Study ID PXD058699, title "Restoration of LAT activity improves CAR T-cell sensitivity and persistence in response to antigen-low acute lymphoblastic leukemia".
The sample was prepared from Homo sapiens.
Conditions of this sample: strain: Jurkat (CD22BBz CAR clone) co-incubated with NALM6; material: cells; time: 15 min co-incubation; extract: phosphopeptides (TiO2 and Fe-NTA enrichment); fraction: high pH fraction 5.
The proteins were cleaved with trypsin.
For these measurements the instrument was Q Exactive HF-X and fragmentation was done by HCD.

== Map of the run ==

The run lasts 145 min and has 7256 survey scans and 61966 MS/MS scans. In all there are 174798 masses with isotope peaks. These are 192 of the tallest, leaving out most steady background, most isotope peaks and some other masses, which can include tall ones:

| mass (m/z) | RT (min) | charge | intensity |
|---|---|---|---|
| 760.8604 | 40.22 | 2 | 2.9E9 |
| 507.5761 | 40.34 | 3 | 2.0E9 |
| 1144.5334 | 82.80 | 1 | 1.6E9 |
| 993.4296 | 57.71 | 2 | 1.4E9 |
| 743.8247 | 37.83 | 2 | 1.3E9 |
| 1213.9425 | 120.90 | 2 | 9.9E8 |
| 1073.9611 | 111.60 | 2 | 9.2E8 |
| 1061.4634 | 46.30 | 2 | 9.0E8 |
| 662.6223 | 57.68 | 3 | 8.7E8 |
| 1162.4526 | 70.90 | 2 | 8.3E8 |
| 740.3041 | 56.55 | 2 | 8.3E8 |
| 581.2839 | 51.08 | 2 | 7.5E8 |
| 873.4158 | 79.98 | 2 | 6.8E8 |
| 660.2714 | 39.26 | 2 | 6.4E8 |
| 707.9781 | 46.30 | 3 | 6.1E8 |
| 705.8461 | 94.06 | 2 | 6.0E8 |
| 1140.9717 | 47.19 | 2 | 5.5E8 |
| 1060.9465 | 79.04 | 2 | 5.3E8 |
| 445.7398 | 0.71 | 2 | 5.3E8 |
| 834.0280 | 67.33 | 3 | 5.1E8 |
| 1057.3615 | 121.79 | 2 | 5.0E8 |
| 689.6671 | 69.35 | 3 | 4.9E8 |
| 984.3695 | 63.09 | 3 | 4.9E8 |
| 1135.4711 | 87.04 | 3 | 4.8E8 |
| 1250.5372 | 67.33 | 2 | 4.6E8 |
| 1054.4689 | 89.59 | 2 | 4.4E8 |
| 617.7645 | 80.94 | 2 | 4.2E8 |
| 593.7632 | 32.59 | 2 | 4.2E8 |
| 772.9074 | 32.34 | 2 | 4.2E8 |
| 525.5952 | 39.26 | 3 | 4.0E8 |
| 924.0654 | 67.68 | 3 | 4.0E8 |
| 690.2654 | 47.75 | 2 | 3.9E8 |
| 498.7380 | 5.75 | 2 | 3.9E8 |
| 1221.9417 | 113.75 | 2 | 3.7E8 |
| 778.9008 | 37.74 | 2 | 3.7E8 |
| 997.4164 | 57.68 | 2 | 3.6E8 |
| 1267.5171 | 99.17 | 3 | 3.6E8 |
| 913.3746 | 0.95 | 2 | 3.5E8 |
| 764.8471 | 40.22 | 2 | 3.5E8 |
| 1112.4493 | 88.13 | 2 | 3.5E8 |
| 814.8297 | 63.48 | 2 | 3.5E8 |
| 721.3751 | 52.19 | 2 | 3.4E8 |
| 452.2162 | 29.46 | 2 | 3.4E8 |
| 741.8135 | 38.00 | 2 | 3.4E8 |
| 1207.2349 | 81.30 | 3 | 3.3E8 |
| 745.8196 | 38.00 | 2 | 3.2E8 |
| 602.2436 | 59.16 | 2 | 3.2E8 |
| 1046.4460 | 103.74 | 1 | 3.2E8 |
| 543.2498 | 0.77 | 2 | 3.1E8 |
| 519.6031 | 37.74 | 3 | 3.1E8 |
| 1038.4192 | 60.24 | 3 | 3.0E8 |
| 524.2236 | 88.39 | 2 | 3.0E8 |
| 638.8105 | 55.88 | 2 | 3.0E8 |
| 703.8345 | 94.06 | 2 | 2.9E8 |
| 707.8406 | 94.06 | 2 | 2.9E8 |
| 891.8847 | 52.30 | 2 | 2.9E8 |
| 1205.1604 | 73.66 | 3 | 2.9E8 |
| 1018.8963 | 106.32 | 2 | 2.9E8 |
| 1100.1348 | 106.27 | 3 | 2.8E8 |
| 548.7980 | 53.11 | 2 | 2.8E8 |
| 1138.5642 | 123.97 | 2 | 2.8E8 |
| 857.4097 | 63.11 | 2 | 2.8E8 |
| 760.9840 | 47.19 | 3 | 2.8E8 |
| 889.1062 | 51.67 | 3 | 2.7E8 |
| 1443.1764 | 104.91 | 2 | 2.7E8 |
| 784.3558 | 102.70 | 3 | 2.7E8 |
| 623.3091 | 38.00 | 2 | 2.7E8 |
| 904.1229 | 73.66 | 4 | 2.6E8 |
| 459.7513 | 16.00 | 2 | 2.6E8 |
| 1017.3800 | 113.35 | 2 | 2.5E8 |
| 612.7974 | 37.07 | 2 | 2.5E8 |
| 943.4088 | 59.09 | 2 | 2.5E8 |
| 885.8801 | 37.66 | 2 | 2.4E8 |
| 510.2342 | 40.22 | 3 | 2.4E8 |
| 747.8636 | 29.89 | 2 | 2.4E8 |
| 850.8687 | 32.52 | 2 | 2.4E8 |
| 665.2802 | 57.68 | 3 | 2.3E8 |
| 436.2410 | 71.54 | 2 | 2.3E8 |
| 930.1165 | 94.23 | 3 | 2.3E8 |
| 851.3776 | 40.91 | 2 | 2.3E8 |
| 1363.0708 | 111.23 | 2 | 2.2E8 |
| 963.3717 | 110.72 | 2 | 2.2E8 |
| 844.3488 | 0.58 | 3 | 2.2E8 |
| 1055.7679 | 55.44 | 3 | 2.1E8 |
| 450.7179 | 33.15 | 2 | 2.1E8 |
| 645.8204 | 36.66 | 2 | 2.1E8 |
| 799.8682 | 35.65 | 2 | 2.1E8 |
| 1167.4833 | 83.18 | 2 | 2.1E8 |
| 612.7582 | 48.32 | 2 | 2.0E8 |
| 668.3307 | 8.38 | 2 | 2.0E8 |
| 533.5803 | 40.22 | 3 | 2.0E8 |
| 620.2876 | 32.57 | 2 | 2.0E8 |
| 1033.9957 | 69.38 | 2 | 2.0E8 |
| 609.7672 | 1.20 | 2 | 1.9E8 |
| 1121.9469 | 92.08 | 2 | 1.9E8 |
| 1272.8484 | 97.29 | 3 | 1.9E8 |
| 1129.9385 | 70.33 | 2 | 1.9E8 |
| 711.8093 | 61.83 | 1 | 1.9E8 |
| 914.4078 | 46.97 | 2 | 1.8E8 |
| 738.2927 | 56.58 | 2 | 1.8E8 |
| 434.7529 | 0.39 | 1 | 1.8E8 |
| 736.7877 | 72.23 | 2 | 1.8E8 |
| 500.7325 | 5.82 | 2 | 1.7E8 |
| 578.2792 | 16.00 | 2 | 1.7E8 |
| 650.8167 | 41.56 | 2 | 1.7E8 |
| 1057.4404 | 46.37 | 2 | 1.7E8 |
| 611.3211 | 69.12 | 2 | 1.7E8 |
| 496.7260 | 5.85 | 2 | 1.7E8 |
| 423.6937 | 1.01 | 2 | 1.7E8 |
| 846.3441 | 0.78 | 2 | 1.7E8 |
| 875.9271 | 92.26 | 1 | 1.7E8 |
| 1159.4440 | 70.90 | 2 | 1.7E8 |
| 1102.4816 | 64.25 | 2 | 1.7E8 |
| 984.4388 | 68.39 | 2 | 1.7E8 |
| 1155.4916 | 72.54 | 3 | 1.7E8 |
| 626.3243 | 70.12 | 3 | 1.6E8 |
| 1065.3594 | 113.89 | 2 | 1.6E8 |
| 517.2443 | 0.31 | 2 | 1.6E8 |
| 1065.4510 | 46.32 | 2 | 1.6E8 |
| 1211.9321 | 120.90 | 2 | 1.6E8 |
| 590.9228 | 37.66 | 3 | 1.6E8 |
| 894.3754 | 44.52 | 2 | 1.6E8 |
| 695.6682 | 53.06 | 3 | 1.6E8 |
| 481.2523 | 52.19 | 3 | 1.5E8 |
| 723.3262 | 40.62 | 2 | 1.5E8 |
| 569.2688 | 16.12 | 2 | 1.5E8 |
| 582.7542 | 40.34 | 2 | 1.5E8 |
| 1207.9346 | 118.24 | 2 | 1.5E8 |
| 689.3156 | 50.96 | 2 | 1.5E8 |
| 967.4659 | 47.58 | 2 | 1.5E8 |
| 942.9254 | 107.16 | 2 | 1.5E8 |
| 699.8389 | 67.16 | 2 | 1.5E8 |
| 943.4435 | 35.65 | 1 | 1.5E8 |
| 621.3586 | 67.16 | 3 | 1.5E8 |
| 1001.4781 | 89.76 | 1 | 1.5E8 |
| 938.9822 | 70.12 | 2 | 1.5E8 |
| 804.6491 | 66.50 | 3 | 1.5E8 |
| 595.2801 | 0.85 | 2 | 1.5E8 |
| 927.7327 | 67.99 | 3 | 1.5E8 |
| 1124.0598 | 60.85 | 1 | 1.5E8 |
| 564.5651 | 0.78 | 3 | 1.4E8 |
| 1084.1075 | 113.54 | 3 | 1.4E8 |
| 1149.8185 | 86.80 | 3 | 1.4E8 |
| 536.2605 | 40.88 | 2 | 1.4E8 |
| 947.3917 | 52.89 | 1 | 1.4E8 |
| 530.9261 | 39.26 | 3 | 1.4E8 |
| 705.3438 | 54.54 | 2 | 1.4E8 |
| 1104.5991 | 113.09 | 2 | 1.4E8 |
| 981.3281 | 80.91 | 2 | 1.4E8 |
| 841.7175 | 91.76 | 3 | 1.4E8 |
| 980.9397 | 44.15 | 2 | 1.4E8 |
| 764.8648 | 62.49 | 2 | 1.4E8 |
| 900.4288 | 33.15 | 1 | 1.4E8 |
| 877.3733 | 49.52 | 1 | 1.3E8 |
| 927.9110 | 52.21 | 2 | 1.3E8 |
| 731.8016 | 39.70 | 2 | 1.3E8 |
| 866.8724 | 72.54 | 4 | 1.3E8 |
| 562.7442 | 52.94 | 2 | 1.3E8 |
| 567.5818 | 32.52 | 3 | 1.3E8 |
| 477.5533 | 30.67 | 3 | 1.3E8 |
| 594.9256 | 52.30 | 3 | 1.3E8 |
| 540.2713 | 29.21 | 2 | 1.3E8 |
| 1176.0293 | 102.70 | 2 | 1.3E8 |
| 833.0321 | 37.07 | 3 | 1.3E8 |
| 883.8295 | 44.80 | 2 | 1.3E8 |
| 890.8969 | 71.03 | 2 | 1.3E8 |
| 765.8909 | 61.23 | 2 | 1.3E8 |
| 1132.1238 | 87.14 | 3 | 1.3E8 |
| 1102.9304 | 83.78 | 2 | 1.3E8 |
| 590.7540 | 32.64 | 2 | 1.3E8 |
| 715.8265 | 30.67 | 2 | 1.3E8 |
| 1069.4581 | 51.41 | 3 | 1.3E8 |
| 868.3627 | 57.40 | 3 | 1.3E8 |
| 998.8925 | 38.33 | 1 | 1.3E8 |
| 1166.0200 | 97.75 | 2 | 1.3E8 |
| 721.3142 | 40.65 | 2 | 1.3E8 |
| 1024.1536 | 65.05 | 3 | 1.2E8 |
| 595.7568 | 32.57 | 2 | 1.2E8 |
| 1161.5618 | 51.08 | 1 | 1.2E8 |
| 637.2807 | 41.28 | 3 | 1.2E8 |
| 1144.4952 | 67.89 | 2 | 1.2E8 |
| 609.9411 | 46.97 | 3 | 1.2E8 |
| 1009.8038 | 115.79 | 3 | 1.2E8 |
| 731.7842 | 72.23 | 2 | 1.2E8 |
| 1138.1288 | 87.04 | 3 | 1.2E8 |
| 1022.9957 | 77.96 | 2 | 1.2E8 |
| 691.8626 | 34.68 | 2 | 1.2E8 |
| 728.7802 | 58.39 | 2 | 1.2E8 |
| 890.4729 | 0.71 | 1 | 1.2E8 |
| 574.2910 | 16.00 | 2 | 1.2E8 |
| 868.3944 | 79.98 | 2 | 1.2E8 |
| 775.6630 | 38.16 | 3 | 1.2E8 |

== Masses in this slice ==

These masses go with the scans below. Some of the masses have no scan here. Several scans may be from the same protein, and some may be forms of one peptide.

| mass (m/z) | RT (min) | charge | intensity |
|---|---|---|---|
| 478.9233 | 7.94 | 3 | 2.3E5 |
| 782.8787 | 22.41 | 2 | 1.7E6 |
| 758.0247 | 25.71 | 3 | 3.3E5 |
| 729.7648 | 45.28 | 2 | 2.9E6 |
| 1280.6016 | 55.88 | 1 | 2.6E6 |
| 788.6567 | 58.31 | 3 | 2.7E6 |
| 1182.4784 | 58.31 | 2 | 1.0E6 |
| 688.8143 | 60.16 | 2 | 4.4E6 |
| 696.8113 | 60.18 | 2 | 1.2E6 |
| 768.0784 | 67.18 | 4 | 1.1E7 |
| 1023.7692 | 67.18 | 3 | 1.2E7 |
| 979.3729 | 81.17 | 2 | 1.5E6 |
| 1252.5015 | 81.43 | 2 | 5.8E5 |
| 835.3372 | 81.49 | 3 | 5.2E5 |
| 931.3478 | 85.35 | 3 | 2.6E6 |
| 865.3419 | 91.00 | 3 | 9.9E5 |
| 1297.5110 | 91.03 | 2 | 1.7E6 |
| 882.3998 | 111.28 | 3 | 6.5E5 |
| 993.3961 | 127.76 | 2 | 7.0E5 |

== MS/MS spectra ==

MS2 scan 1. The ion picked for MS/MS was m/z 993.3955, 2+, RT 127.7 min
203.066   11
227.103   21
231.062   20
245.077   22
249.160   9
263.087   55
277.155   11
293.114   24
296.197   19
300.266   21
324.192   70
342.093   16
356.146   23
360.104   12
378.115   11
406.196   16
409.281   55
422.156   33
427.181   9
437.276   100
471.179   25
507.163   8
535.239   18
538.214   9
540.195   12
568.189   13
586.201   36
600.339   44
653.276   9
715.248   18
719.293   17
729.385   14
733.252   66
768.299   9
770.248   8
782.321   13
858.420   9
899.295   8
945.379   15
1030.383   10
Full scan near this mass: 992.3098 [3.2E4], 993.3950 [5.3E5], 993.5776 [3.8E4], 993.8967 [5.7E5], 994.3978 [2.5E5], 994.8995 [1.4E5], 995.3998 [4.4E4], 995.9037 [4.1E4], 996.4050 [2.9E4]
Best candidate: (-17.03)-QLVIYEEIS(+79.97)DPEEDDE 99%
Fragment annotation: b4 (437.276), b3 (324.192), y6 (733.252), a4 (409.281), y2 (263.087), b5 (600.339), internal PEEDD (586.201), internal YEE (422.156), internal YE (293.114), internal PEE (356.146), y2-H2O (245.077), internal PE (227.103), internal DD (231.062), a3 (296.197), y6-H2O (715.248), internal IYEE (535.239), internal IYE (406.196), b6 (729.385), y3-H2O (360.104), y3 (378.115), internal DD-CO (203.066), internal IY (277.155), y9-H3PO4 (1030.383), b7 (858.420), internal IY-CO (249.160)

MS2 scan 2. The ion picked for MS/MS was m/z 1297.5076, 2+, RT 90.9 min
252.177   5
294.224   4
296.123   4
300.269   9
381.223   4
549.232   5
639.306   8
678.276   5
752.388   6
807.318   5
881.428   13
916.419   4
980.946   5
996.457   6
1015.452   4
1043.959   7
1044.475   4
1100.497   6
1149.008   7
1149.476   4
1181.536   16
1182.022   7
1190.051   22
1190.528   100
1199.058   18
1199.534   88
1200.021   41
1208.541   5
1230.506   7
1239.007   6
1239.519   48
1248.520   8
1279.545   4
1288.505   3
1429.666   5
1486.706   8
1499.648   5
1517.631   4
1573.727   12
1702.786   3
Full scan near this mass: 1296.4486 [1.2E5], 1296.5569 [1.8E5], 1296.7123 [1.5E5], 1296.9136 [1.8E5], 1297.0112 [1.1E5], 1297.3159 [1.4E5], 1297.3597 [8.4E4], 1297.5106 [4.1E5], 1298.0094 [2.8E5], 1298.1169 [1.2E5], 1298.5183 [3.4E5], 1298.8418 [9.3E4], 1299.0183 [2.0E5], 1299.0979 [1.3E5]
Best candidate: ES(+79.97)LGS(+79.97)EEESGK(+4.03)DWDELEEEAR(+6.02) 99%
Fragment annotation: y7 (881.428), y13 (1573.727), y12 (1486.706), precursor-H3PO4++ (1248.520), y5 (639.306), y18-H3PO4++ (1043.959), y6 (752.388), y8 (996.457), y19-H3PO4++ (1100.497), y11 (1429.666), y2 (252.177), y16++ (980.946), y19++ (1149.476), y10-H2O (1279.545), y15++ (916.419), y3 (381.223), y17-H3PO4++ (1015.452), y14 (1702.786), precursor-H2O++ (1288.505)

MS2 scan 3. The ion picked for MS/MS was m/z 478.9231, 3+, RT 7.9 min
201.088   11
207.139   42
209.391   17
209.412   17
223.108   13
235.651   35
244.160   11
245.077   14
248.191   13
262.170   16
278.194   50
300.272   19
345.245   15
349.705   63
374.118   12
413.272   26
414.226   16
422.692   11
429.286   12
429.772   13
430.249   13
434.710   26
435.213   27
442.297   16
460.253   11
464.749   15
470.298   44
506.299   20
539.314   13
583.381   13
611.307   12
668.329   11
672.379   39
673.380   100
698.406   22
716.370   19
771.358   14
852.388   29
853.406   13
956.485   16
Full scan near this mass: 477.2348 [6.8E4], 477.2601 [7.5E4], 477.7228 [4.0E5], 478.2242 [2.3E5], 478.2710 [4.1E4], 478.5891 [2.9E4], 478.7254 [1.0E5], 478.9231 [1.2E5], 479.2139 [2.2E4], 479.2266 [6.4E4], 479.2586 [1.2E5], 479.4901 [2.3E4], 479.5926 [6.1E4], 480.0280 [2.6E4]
Best candidate: R(+6.02)LHGLDEEAEQK(+4.03) 95%
Fragment annotation: b6++ (349.705), b4 (470.298), b3++ (207.139), b4++ (235.651), y7 (852.388), b3 (413.272), b6 (698.406), a4 (442.297), y2-NH3 (262.170), b8 (956.485), b7++ (414.226), b5 (583.381), internal DEE (374.118)

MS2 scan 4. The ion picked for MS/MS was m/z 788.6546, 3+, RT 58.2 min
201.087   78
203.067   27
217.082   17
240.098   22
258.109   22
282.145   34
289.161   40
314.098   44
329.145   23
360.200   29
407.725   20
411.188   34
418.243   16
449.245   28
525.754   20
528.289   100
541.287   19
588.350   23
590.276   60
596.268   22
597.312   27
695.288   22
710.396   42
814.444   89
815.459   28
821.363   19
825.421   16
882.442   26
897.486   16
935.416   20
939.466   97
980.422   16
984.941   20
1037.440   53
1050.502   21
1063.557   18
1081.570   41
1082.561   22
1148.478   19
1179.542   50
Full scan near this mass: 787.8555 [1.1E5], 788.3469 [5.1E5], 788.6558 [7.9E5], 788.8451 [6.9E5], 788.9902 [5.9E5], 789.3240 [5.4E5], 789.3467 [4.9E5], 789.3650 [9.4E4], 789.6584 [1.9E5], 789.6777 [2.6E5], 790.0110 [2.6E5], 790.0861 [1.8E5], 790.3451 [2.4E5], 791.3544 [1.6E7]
Best candidate: DSESSNDDTSFPST(+79.97)PEGIKDR 90%
Fragment annotation: y7 (814.444), y10++ (590.276), y10 (1179.542), b3-H2O (314.098), y10-H3PO4 (1081.570), y8-H3PO4++ (449.245), b2 (203.067), y5 (588.350), y7++ (407.725), y10-H3PO4++ (541.287), y8-H3PO4 (897.486), y3 (418.243)

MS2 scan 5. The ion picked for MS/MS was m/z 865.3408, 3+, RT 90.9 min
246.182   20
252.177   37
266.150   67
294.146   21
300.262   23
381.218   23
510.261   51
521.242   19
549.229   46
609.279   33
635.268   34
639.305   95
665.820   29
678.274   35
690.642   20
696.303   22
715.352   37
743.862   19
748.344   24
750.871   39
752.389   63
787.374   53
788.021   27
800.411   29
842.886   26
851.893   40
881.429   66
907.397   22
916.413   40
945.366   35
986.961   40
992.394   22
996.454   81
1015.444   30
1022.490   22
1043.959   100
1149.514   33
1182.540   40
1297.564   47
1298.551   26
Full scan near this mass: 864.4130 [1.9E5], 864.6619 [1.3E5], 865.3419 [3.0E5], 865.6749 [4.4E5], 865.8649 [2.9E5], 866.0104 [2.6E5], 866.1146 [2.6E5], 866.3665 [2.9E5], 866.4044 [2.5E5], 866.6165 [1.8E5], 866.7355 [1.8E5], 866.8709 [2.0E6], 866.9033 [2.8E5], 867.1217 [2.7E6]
Same neutral mass as scan 2, at another charge and at about the same time. The peaks in common include that scan's y2, y3, y5, y6, y7, y8 and y15++.
Best candidate: ES(+79.97)LGS(+79.97)EEESGK(+4.03)DWDELEEEAR(+6.02) 99%
Fragment annotation: y18-H3PO4++ (1043.959), y5 (639.305), y8 (996.454), y7 (881.429), y6 (752.389), y13++ (787.374), y4 (510.261), y10 (1297.564), y14++ (851.893), y9 (1182.540), y15++ (916.413), y11++ (715.352), y2 (252.177), y17-H3PO4++ (1015.444), y14-H2O++ (842.886), y3 (381.218), y12++ (743.862)

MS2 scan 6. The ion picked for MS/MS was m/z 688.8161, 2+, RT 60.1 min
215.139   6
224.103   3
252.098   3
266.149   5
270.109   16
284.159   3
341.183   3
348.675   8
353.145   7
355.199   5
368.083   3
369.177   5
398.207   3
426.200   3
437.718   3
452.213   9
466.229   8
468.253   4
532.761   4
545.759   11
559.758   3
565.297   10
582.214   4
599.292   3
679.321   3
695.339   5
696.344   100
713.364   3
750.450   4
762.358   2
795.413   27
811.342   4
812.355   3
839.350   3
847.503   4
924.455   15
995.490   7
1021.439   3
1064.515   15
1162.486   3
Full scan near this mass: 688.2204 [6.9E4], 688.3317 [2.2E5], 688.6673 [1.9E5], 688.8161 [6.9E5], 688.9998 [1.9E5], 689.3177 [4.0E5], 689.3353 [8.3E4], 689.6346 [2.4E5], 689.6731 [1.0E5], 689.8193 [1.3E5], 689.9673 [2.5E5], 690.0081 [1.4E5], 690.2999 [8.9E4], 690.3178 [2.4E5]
Best candidate: LTS(+79.97)AEVPMATDR(+6.02) 99%
Fragment annotation: y6 (696.344), y7 (795.413), y10-H3PO4 (1064.515), y8 (924.455), y6++ (348.675), y9 (995.490), b2 (215.139), b4-H3PO4 (355.199), y10-H3PO4++ (532.761), y4 (468.253), b5 (582.214), y6-NH3 (679.321), y5 (599.292), y10 (1162.486), y7++ (398.207), b3-H3PO4 (284.159), internal S(+79.97)AE (368.083)

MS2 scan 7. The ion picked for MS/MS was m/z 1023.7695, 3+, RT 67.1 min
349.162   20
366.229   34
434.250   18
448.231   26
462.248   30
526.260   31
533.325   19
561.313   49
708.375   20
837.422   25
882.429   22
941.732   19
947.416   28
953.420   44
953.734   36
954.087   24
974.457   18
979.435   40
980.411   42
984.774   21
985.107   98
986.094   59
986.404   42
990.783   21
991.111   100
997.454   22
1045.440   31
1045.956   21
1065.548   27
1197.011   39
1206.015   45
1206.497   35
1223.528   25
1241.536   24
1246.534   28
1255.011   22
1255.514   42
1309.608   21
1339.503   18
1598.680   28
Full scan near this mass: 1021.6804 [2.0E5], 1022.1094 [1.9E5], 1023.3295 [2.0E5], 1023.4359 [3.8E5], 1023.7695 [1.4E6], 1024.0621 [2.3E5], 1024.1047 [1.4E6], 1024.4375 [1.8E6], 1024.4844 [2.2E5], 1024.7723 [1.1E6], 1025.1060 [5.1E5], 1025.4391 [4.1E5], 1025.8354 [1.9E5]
Best candidate: IPNHVFEIDEDC(+57.02)EK(+4.03)DEDSSS(+79.97)LC(+57.02)SQK(+4.03) 65% or IPNHVFEIDEDC(+57.02)EK(+4.03)DEDSS(+79.97)SLC(+57.02)SQK(+4.03) 20% or IPNHVFEIDEDC(+57.02)EK(+4.03)DEDS(+79.97)SSLC(+57.02)SQK(+4.03) 10%
The doubt is over which residue is modified.
Fragment annotation (best match): precursor-H3PO4+++ (991.111), b5 (561.313), y20-H3PO4++ (1206.015), y20++ M+1 (1255.514), y8 (980.411), b16-NH3++ (979.435), y3 (366.229), b17++ (1045.440), y4 (526.260), b4 (462.248), b13 (1598.680), b9 (1065.548), internal PNHV (448.231), b21-H3PO4++ (1223.528), b7 (837.422), y11-H3PO4 (1241.536), y8-H3PO4 (882.429), y20++ (1255.011), y9-H3PO4 (997.454), b11 (1309.608), internal PNH (349.162), b6 (708.375), y11 (1339.503), a4 (434.250)

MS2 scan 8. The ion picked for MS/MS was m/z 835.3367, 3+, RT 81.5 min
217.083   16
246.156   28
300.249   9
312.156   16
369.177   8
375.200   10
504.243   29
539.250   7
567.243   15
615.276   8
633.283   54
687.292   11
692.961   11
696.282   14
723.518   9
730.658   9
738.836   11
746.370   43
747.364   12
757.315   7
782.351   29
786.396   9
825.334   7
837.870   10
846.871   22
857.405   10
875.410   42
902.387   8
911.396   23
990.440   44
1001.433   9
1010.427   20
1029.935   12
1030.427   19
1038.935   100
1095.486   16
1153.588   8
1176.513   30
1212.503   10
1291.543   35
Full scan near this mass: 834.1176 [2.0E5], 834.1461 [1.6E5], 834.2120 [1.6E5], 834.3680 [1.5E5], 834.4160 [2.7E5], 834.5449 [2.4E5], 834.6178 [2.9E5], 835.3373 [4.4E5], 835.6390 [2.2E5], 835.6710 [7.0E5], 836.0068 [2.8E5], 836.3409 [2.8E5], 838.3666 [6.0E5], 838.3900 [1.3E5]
Best candidate: ESLGS(+79.97)EEESGKDWDELEEEAR 98%
Fragment annotation: y18-H3PO4++ (1038.935), y5 (633.283), y8 (990.440), y6 (746.370), y7 (875.410), y10 (1291.543), y9 (1176.513), y4 (504.243), y13++ (782.351), y2 (246.156), y15++ (911.396), y14++ (846.871), y17-H3PO4++ (1010.427), y19-H3PO4++ (1095.486), b2 (217.083), b3-H2O (312.156), y12++ (738.836), y3 (375.200), y14-H2O++ (837.870), y7-H2O (857.405), y15-H2O++ (902.387), y5-H2O (615.276), b4-H2O (369.177)

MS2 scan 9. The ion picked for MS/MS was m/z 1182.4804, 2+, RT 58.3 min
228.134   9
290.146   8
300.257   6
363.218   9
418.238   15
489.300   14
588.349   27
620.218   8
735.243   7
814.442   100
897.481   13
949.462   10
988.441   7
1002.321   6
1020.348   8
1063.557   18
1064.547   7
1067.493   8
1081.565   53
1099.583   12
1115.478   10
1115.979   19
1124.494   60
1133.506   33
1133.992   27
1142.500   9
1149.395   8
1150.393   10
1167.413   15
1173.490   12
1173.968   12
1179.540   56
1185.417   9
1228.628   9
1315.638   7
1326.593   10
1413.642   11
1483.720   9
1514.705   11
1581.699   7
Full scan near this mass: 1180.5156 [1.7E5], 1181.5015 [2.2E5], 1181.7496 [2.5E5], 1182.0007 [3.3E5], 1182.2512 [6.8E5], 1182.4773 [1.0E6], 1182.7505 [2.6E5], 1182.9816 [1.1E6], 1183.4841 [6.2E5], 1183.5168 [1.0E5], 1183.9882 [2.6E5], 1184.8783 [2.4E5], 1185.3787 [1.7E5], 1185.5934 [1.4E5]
Same neutral mass as scan 4, at another charge and at about the same time. Recurring here: scan 4's y3, y5, y7 and y10.
Best candidate: DSESSNDDTSFPST(+79.97)PEGIKDR 90% or DSESSNDDTSFPS(+79.97)TPEGIKDR 5%
The doubt is over which residue is modified.
Fragment annotation (best match): y7 (814.442), y10 (1179.540), y10-H3PO4 (1081.565), y5 (588.349), b11-H2O (1167.413), y3 (418.238), y8-H3PO4 (897.481), precursor-NH3++ (1173.968), y12 (1413.642), b11 (1185.417), y11-H3PO4 (1228.628), b6 (620.218), y2 (290.146), b10-H2O (1020.348), b7 (735.243)

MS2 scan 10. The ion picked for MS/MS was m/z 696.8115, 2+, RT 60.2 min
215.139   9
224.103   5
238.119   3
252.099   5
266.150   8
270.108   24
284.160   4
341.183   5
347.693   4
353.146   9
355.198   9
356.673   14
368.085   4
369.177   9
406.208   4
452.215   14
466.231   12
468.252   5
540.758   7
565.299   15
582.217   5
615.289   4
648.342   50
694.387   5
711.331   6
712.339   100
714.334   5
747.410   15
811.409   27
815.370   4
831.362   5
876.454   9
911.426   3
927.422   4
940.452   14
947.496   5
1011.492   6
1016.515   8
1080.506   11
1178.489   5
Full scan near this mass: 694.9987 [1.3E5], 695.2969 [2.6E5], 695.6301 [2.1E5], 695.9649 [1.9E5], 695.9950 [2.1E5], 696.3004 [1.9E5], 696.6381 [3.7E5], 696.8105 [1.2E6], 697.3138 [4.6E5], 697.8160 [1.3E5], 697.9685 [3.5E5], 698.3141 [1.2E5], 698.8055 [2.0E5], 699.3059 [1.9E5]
Compared with scan 6, this peptide measures about 15.99 Da heavier. Recurring here: scan 6's b2, b5 and y4. Shifted by that mass, divided by the ion's charge: scan 6's y5 to 615.289, y6 to 712.339, y6++ to 356.673, y7 to 811.409, y7++ to 406.208.
Best candidate: LTS(+79.97)AEVPM(+15.99)ATDR(+6.02) 99%
Fragment annotation: y6 (712.339), y6-CH4SO (648.342), y7 (811.409), y7-CH4SO (747.410), y6++ (356.673), y8 (940.452), y10-H3PO4 (1080.506), b2 (215.139), b4-H3PO4 (355.198), y8-CH4SO (876.454), y10-H3PO4++ (540.758), y9 (1011.492), y9-CH4SO (947.496), b5 (582.217), y10 (1178.489), y4 (468.252), internal S(+79.97)AE (368.085), y5 (615.289), y7++ (406.208), b3-H3PO4 (284.160)

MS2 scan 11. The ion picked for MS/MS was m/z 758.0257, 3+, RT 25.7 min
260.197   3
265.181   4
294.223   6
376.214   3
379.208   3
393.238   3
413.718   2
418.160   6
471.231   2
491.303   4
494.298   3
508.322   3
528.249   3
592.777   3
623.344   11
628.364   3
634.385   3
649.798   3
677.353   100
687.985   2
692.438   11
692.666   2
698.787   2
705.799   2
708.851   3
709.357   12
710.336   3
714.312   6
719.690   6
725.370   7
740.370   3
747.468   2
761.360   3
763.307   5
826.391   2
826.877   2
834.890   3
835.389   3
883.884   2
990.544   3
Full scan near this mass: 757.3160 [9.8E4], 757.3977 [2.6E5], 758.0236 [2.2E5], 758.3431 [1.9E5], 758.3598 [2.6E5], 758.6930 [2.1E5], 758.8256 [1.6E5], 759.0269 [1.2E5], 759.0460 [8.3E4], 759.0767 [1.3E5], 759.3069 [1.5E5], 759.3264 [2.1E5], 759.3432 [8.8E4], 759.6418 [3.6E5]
Best candidate: R(+6.02)VTQHES(+79.97)DNENEIQIQNK(+4.03) 99%
Fragment annotation: y12-H3PO4++ (709.357), precursor-H3PO4+++ (725.370), b12-H3PO4++ (714.312), b12++ (763.307), y2 (265.181), b4 (491.303), y8 (990.544), b5 (628.364), b14-H3PO4++ M+1 (835.389), y5 (634.385), b6++ (379.208), b14-H3PO4++ (834.890), y3-NH3 (376.214), b10-H3PO4++ (592.777), b9-H3PO4++ (528.249), b11-H3PO4++ (649.798), y3 (393.238), b8-H3PO4++ (471.231), b14++ (883.884), y6 (747.468), b7-H3PO4++ (413.718), b11++ (698.787)

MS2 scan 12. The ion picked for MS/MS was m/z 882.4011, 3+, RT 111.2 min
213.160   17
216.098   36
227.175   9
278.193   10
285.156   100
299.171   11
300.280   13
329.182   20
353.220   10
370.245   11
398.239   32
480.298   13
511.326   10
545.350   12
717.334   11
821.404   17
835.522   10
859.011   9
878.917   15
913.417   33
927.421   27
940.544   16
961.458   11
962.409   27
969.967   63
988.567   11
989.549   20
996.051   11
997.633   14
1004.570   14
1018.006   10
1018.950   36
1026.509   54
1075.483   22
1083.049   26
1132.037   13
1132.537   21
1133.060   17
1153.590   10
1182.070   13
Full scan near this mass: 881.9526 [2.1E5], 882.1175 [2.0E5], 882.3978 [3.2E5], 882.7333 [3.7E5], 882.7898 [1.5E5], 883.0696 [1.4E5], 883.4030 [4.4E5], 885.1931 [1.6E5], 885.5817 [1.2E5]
Best candidate: GQVIIIS(+79.97)DS(+79.97)DDDDDER(+6.02)ILSLEK(+4.03) 90%
Fragment annotation: b3 (285.156), y17-H3PO4++ (1018.950), b4 (398.239), y16-H3PO4++ (962.409), y18-H3PO4++ (1075.483), y19-H3PO4++ M+1 (1132.537), y14-H3PO4++ (821.404), y15-H3PO4++ (878.917), y8 (997.633), y4 (480.298), y19-H3PO4++ (1132.037), a4 (370.245), b5 (511.326)

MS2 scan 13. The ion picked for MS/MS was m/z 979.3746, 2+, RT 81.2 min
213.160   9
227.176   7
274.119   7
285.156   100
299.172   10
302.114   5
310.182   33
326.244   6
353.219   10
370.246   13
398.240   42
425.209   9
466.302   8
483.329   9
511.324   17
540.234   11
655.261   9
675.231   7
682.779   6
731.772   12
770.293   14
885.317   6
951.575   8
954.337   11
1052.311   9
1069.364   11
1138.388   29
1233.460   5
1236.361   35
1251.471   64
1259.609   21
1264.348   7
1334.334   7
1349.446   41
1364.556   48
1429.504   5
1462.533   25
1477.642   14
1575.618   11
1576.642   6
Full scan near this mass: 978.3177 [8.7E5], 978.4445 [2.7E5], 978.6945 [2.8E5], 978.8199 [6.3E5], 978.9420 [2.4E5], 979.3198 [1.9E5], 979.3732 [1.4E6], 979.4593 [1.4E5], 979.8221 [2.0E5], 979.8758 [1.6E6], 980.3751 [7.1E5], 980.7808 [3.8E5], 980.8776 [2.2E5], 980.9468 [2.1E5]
Compared with scan 12, the neutral mass is about 687.45 Da lighter. Shared peaks include that scan's b3, b4 and b5. Shifted by that mass: scan 12's y8 to 310.182 (y2 here).
Best candidate: GQVIIIS(+79.97)DS(+79.97)DDDDDER(+6.02) 99%
Fragment annotation: b3 (285.156), b4 (398.240), y11-H3PO4 (1349.446), y10-H3PO4 (1236.361), y2 (310.182), y12-H3PO4 (1462.533), b5 (511.324), y6 (770.293), a4 (370.246), y12-H3PO4++ (731.772), y4 (540.234), y8-H3PO4 (954.337), y13-H3PO4 (1575.618), y9-H3PO4 (1069.364), y8 (1052.311), y5 (655.261), y3 (425.209), a5 (483.329), internal VI (213.160), y11-H3PO4++ (675.231), internal II (227.176), y10 (1334.334), y7 (885.317), internal VII (326.244)

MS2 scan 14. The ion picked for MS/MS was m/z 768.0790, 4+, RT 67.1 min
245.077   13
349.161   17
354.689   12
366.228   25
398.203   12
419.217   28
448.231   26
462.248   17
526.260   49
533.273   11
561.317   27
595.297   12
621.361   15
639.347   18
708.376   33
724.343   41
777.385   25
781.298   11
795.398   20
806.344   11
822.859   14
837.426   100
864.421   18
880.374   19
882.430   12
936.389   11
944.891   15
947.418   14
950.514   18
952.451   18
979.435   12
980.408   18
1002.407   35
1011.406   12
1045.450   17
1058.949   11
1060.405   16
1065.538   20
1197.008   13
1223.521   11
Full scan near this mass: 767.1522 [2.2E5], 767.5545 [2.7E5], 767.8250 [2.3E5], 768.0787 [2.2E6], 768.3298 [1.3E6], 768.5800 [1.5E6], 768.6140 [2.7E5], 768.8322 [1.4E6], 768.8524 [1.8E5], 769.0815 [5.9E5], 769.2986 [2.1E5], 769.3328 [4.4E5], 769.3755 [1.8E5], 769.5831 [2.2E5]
Best candidate: IPNHVFEIDEDC(+57.02)EK(+4.03)DEDSSS(+79.97)LC(+57.02)SQK(+4.03) 90% or IPNHVFEIDEDC(+57.02)EK(+4.03)DEDSS(+79.97)SLC(+57.02)SQK(+4.03) 5%
The doubt is over which residue is modified.
Fragment annotation (best match): b7 (837.426), y4 (526.260), internal PNHVFE (724.343), b6 (708.376), b7++ (419.217), b5 (561.317), internal PNHV (448.231), y3 (366.228), y7-H3PO4 (795.398), b9 (1065.538), y8 (980.408), b8 (950.514), y5 (639.347), internal PNH (349.161), b4 (462.248), b17++ (1045.450), y17++ (1060.405), internal DE (245.077), y17-H3PO4++ (1011.406), b16-NH3++ (979.435), y7-H3PO4++ (398.203), y8-H3PO4 (882.430), b6++ (354.689), internal PNHVF (595.297), y6 (806.344), b21-H3PO4++ (1223.521), b9++ (533.273)

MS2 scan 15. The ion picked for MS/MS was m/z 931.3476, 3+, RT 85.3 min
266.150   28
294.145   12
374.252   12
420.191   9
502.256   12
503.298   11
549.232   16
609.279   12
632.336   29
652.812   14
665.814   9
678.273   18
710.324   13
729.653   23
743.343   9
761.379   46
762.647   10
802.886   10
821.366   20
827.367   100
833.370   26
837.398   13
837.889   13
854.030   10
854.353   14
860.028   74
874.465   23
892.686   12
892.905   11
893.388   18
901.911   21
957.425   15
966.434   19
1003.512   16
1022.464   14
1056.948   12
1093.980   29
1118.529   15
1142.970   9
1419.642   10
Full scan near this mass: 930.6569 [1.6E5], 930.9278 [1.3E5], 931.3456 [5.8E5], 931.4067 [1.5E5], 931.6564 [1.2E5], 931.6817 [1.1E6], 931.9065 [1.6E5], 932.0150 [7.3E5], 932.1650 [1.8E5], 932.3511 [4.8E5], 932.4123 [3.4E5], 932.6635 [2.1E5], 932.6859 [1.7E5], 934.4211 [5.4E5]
Best candidate: ES(+79.97)LGS(+79.97)EEES(+79.97)GKDWDELEEEARK 95%
Fragment annotation: y6 (761.379), y5 (632.336), y7 (874.465), y15-H3PO4++ (901.911), y16-H3PO4++ (966.434), y8 (1003.512), y9 (1118.529), y10++ (652.812), y14-H3PO4++ (837.398), y11++ (710.324), y8++ (502.256), y3 (374.252), y4 (503.298), y13++ (802.886), y11 (1419.642), y19-H3PO4++ (1142.970)

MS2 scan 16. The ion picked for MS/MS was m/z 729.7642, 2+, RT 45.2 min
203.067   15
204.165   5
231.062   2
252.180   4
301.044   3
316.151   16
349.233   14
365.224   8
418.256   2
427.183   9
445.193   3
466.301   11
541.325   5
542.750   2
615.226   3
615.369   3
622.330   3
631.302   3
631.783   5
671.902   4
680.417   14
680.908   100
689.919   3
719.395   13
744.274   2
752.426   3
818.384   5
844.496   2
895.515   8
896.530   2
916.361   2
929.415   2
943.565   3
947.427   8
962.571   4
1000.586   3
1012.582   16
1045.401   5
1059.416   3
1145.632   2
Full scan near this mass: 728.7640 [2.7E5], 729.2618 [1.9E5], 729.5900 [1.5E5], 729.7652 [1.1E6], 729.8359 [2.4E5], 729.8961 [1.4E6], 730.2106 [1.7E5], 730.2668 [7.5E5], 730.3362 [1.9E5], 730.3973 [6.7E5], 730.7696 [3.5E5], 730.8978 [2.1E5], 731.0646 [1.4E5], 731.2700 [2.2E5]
Best candidate: AK(+4.03)S(+79.97)EDSDVELS(+79.97)D 60% or AK(+4.03)SEDS(+79.97)DVELS(+79.97)D 25% or something else 15%
The doubt is over which residue is modified.
Fragment annotation (best match): y3-H3PO4 (316.151), y2-H3PO4 (203.067), b9-H3PO4 (947.427), b8-H3PO4 (818.384), b9 (1045.401), b2 (204.165), y2 (301.044), y4-H3PO4 (445.193), b5 (615.226), b8 (916.361)

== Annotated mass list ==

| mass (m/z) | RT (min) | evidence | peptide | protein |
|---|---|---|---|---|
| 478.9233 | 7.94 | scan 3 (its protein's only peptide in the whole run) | R(+6.02)LHGLDEEAEQK(+4.03) | MCM4 (rests on one peptide) |
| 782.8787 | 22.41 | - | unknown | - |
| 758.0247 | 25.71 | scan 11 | R(+6.02)VTQHES(+79.97)DNENEIQIQNK(+4.03) | ZMYM4 |
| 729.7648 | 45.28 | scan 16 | AK(+4.03)S(+79.97)EDSDVELS(+79.97)D (site uncertain) | ZMYM4 |
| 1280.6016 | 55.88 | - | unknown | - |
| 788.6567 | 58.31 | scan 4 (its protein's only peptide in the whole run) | DSESSNDDTSFPST(+79.97)PEGIKDR | RTN4 (rests on one peptide) |
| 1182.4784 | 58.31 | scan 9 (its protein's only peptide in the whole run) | DSESSNDDTSFPST(+79.97)PEGIKDR (site uncertain) | RTN4 (rests on one peptide) |
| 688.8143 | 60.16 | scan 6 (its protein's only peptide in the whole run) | LTS(+79.97)AEVPMATDR(+6.02) | RIPOR2 (rests on one peptide) |
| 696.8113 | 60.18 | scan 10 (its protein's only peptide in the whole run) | LTS(+79.97)AEVPM(+15.99)ATDR(+6.02) | RIPOR2 (rests on one peptide) |
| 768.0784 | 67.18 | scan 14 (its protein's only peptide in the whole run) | IPNHVFEIDEDC(+57.02)EK(+4.03)DEDSSS(+79.97)LC(+57.02)SQK(+4.03) (site uncertain) | DOCK11 (rests on one peptide) |
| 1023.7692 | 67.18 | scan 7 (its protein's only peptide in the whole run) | IPNHVFEIDEDC(+57.02)EK(+4.03)DEDSSS(+79.97)LC(+57.02)SQK(+4.03) (site uncertain) | DOCK11 (rests on one peptide) |
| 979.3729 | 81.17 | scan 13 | GQVIIIS(+79.97)DS(+79.97)DDDDDER(+6.02) | SETX |
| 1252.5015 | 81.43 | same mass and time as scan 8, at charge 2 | ESLGS(+79.97)EEESGKDWDELEEEAR | SUPT16H |
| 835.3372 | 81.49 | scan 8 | ESLGS(+79.97)EEESGKDWDELEEEAR | SUPT16H |
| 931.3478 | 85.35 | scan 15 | ES(+79.97)LGS(+79.97)EEES(+79.97)GKDWDELEEEARK | SUPT16H |
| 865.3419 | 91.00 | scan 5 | ES(+79.97)LGS(+79.97)EEESGK(+4.03)DWDELEEEAR(+6.02) | SUPT16H |
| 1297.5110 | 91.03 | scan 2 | ES(+79.97)LGS(+79.97)EEESGK(+4.03)DWDELEEEAR(+6.02) | SUPT16H |
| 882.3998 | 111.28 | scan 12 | GQVIIIS(+79.97)DS(+79.97)DDDDDER(+6.02)ILSLEK(+4.03) | SETX |
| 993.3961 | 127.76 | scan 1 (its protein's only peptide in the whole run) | (-17.03)-QLVIYEEIS(+79.97)DPEEDDE | SSX1 (or a close relative) (rests on one peptide) |

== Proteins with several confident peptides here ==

- Scans 2, 5, 8 and 15: 2 peptides of FACT complex subunit SPT16 (SUPT16H, Q9Y5B9). These scans cover residues 978-999 of its 1047 residues.
- Scans 11 and 16: 2 peptides of Zinc finger MYM-type protein 4 (ZMYM4, Q5VZL5). These scans cover residues 116-133 and 1537-1548 of its 1548 residues.
- Scans 12 and 13: 2 peptides of Probable helicase senataxin (SETX, Q7Z333). These scans cover residues 1011-1032 of its 2677 residues.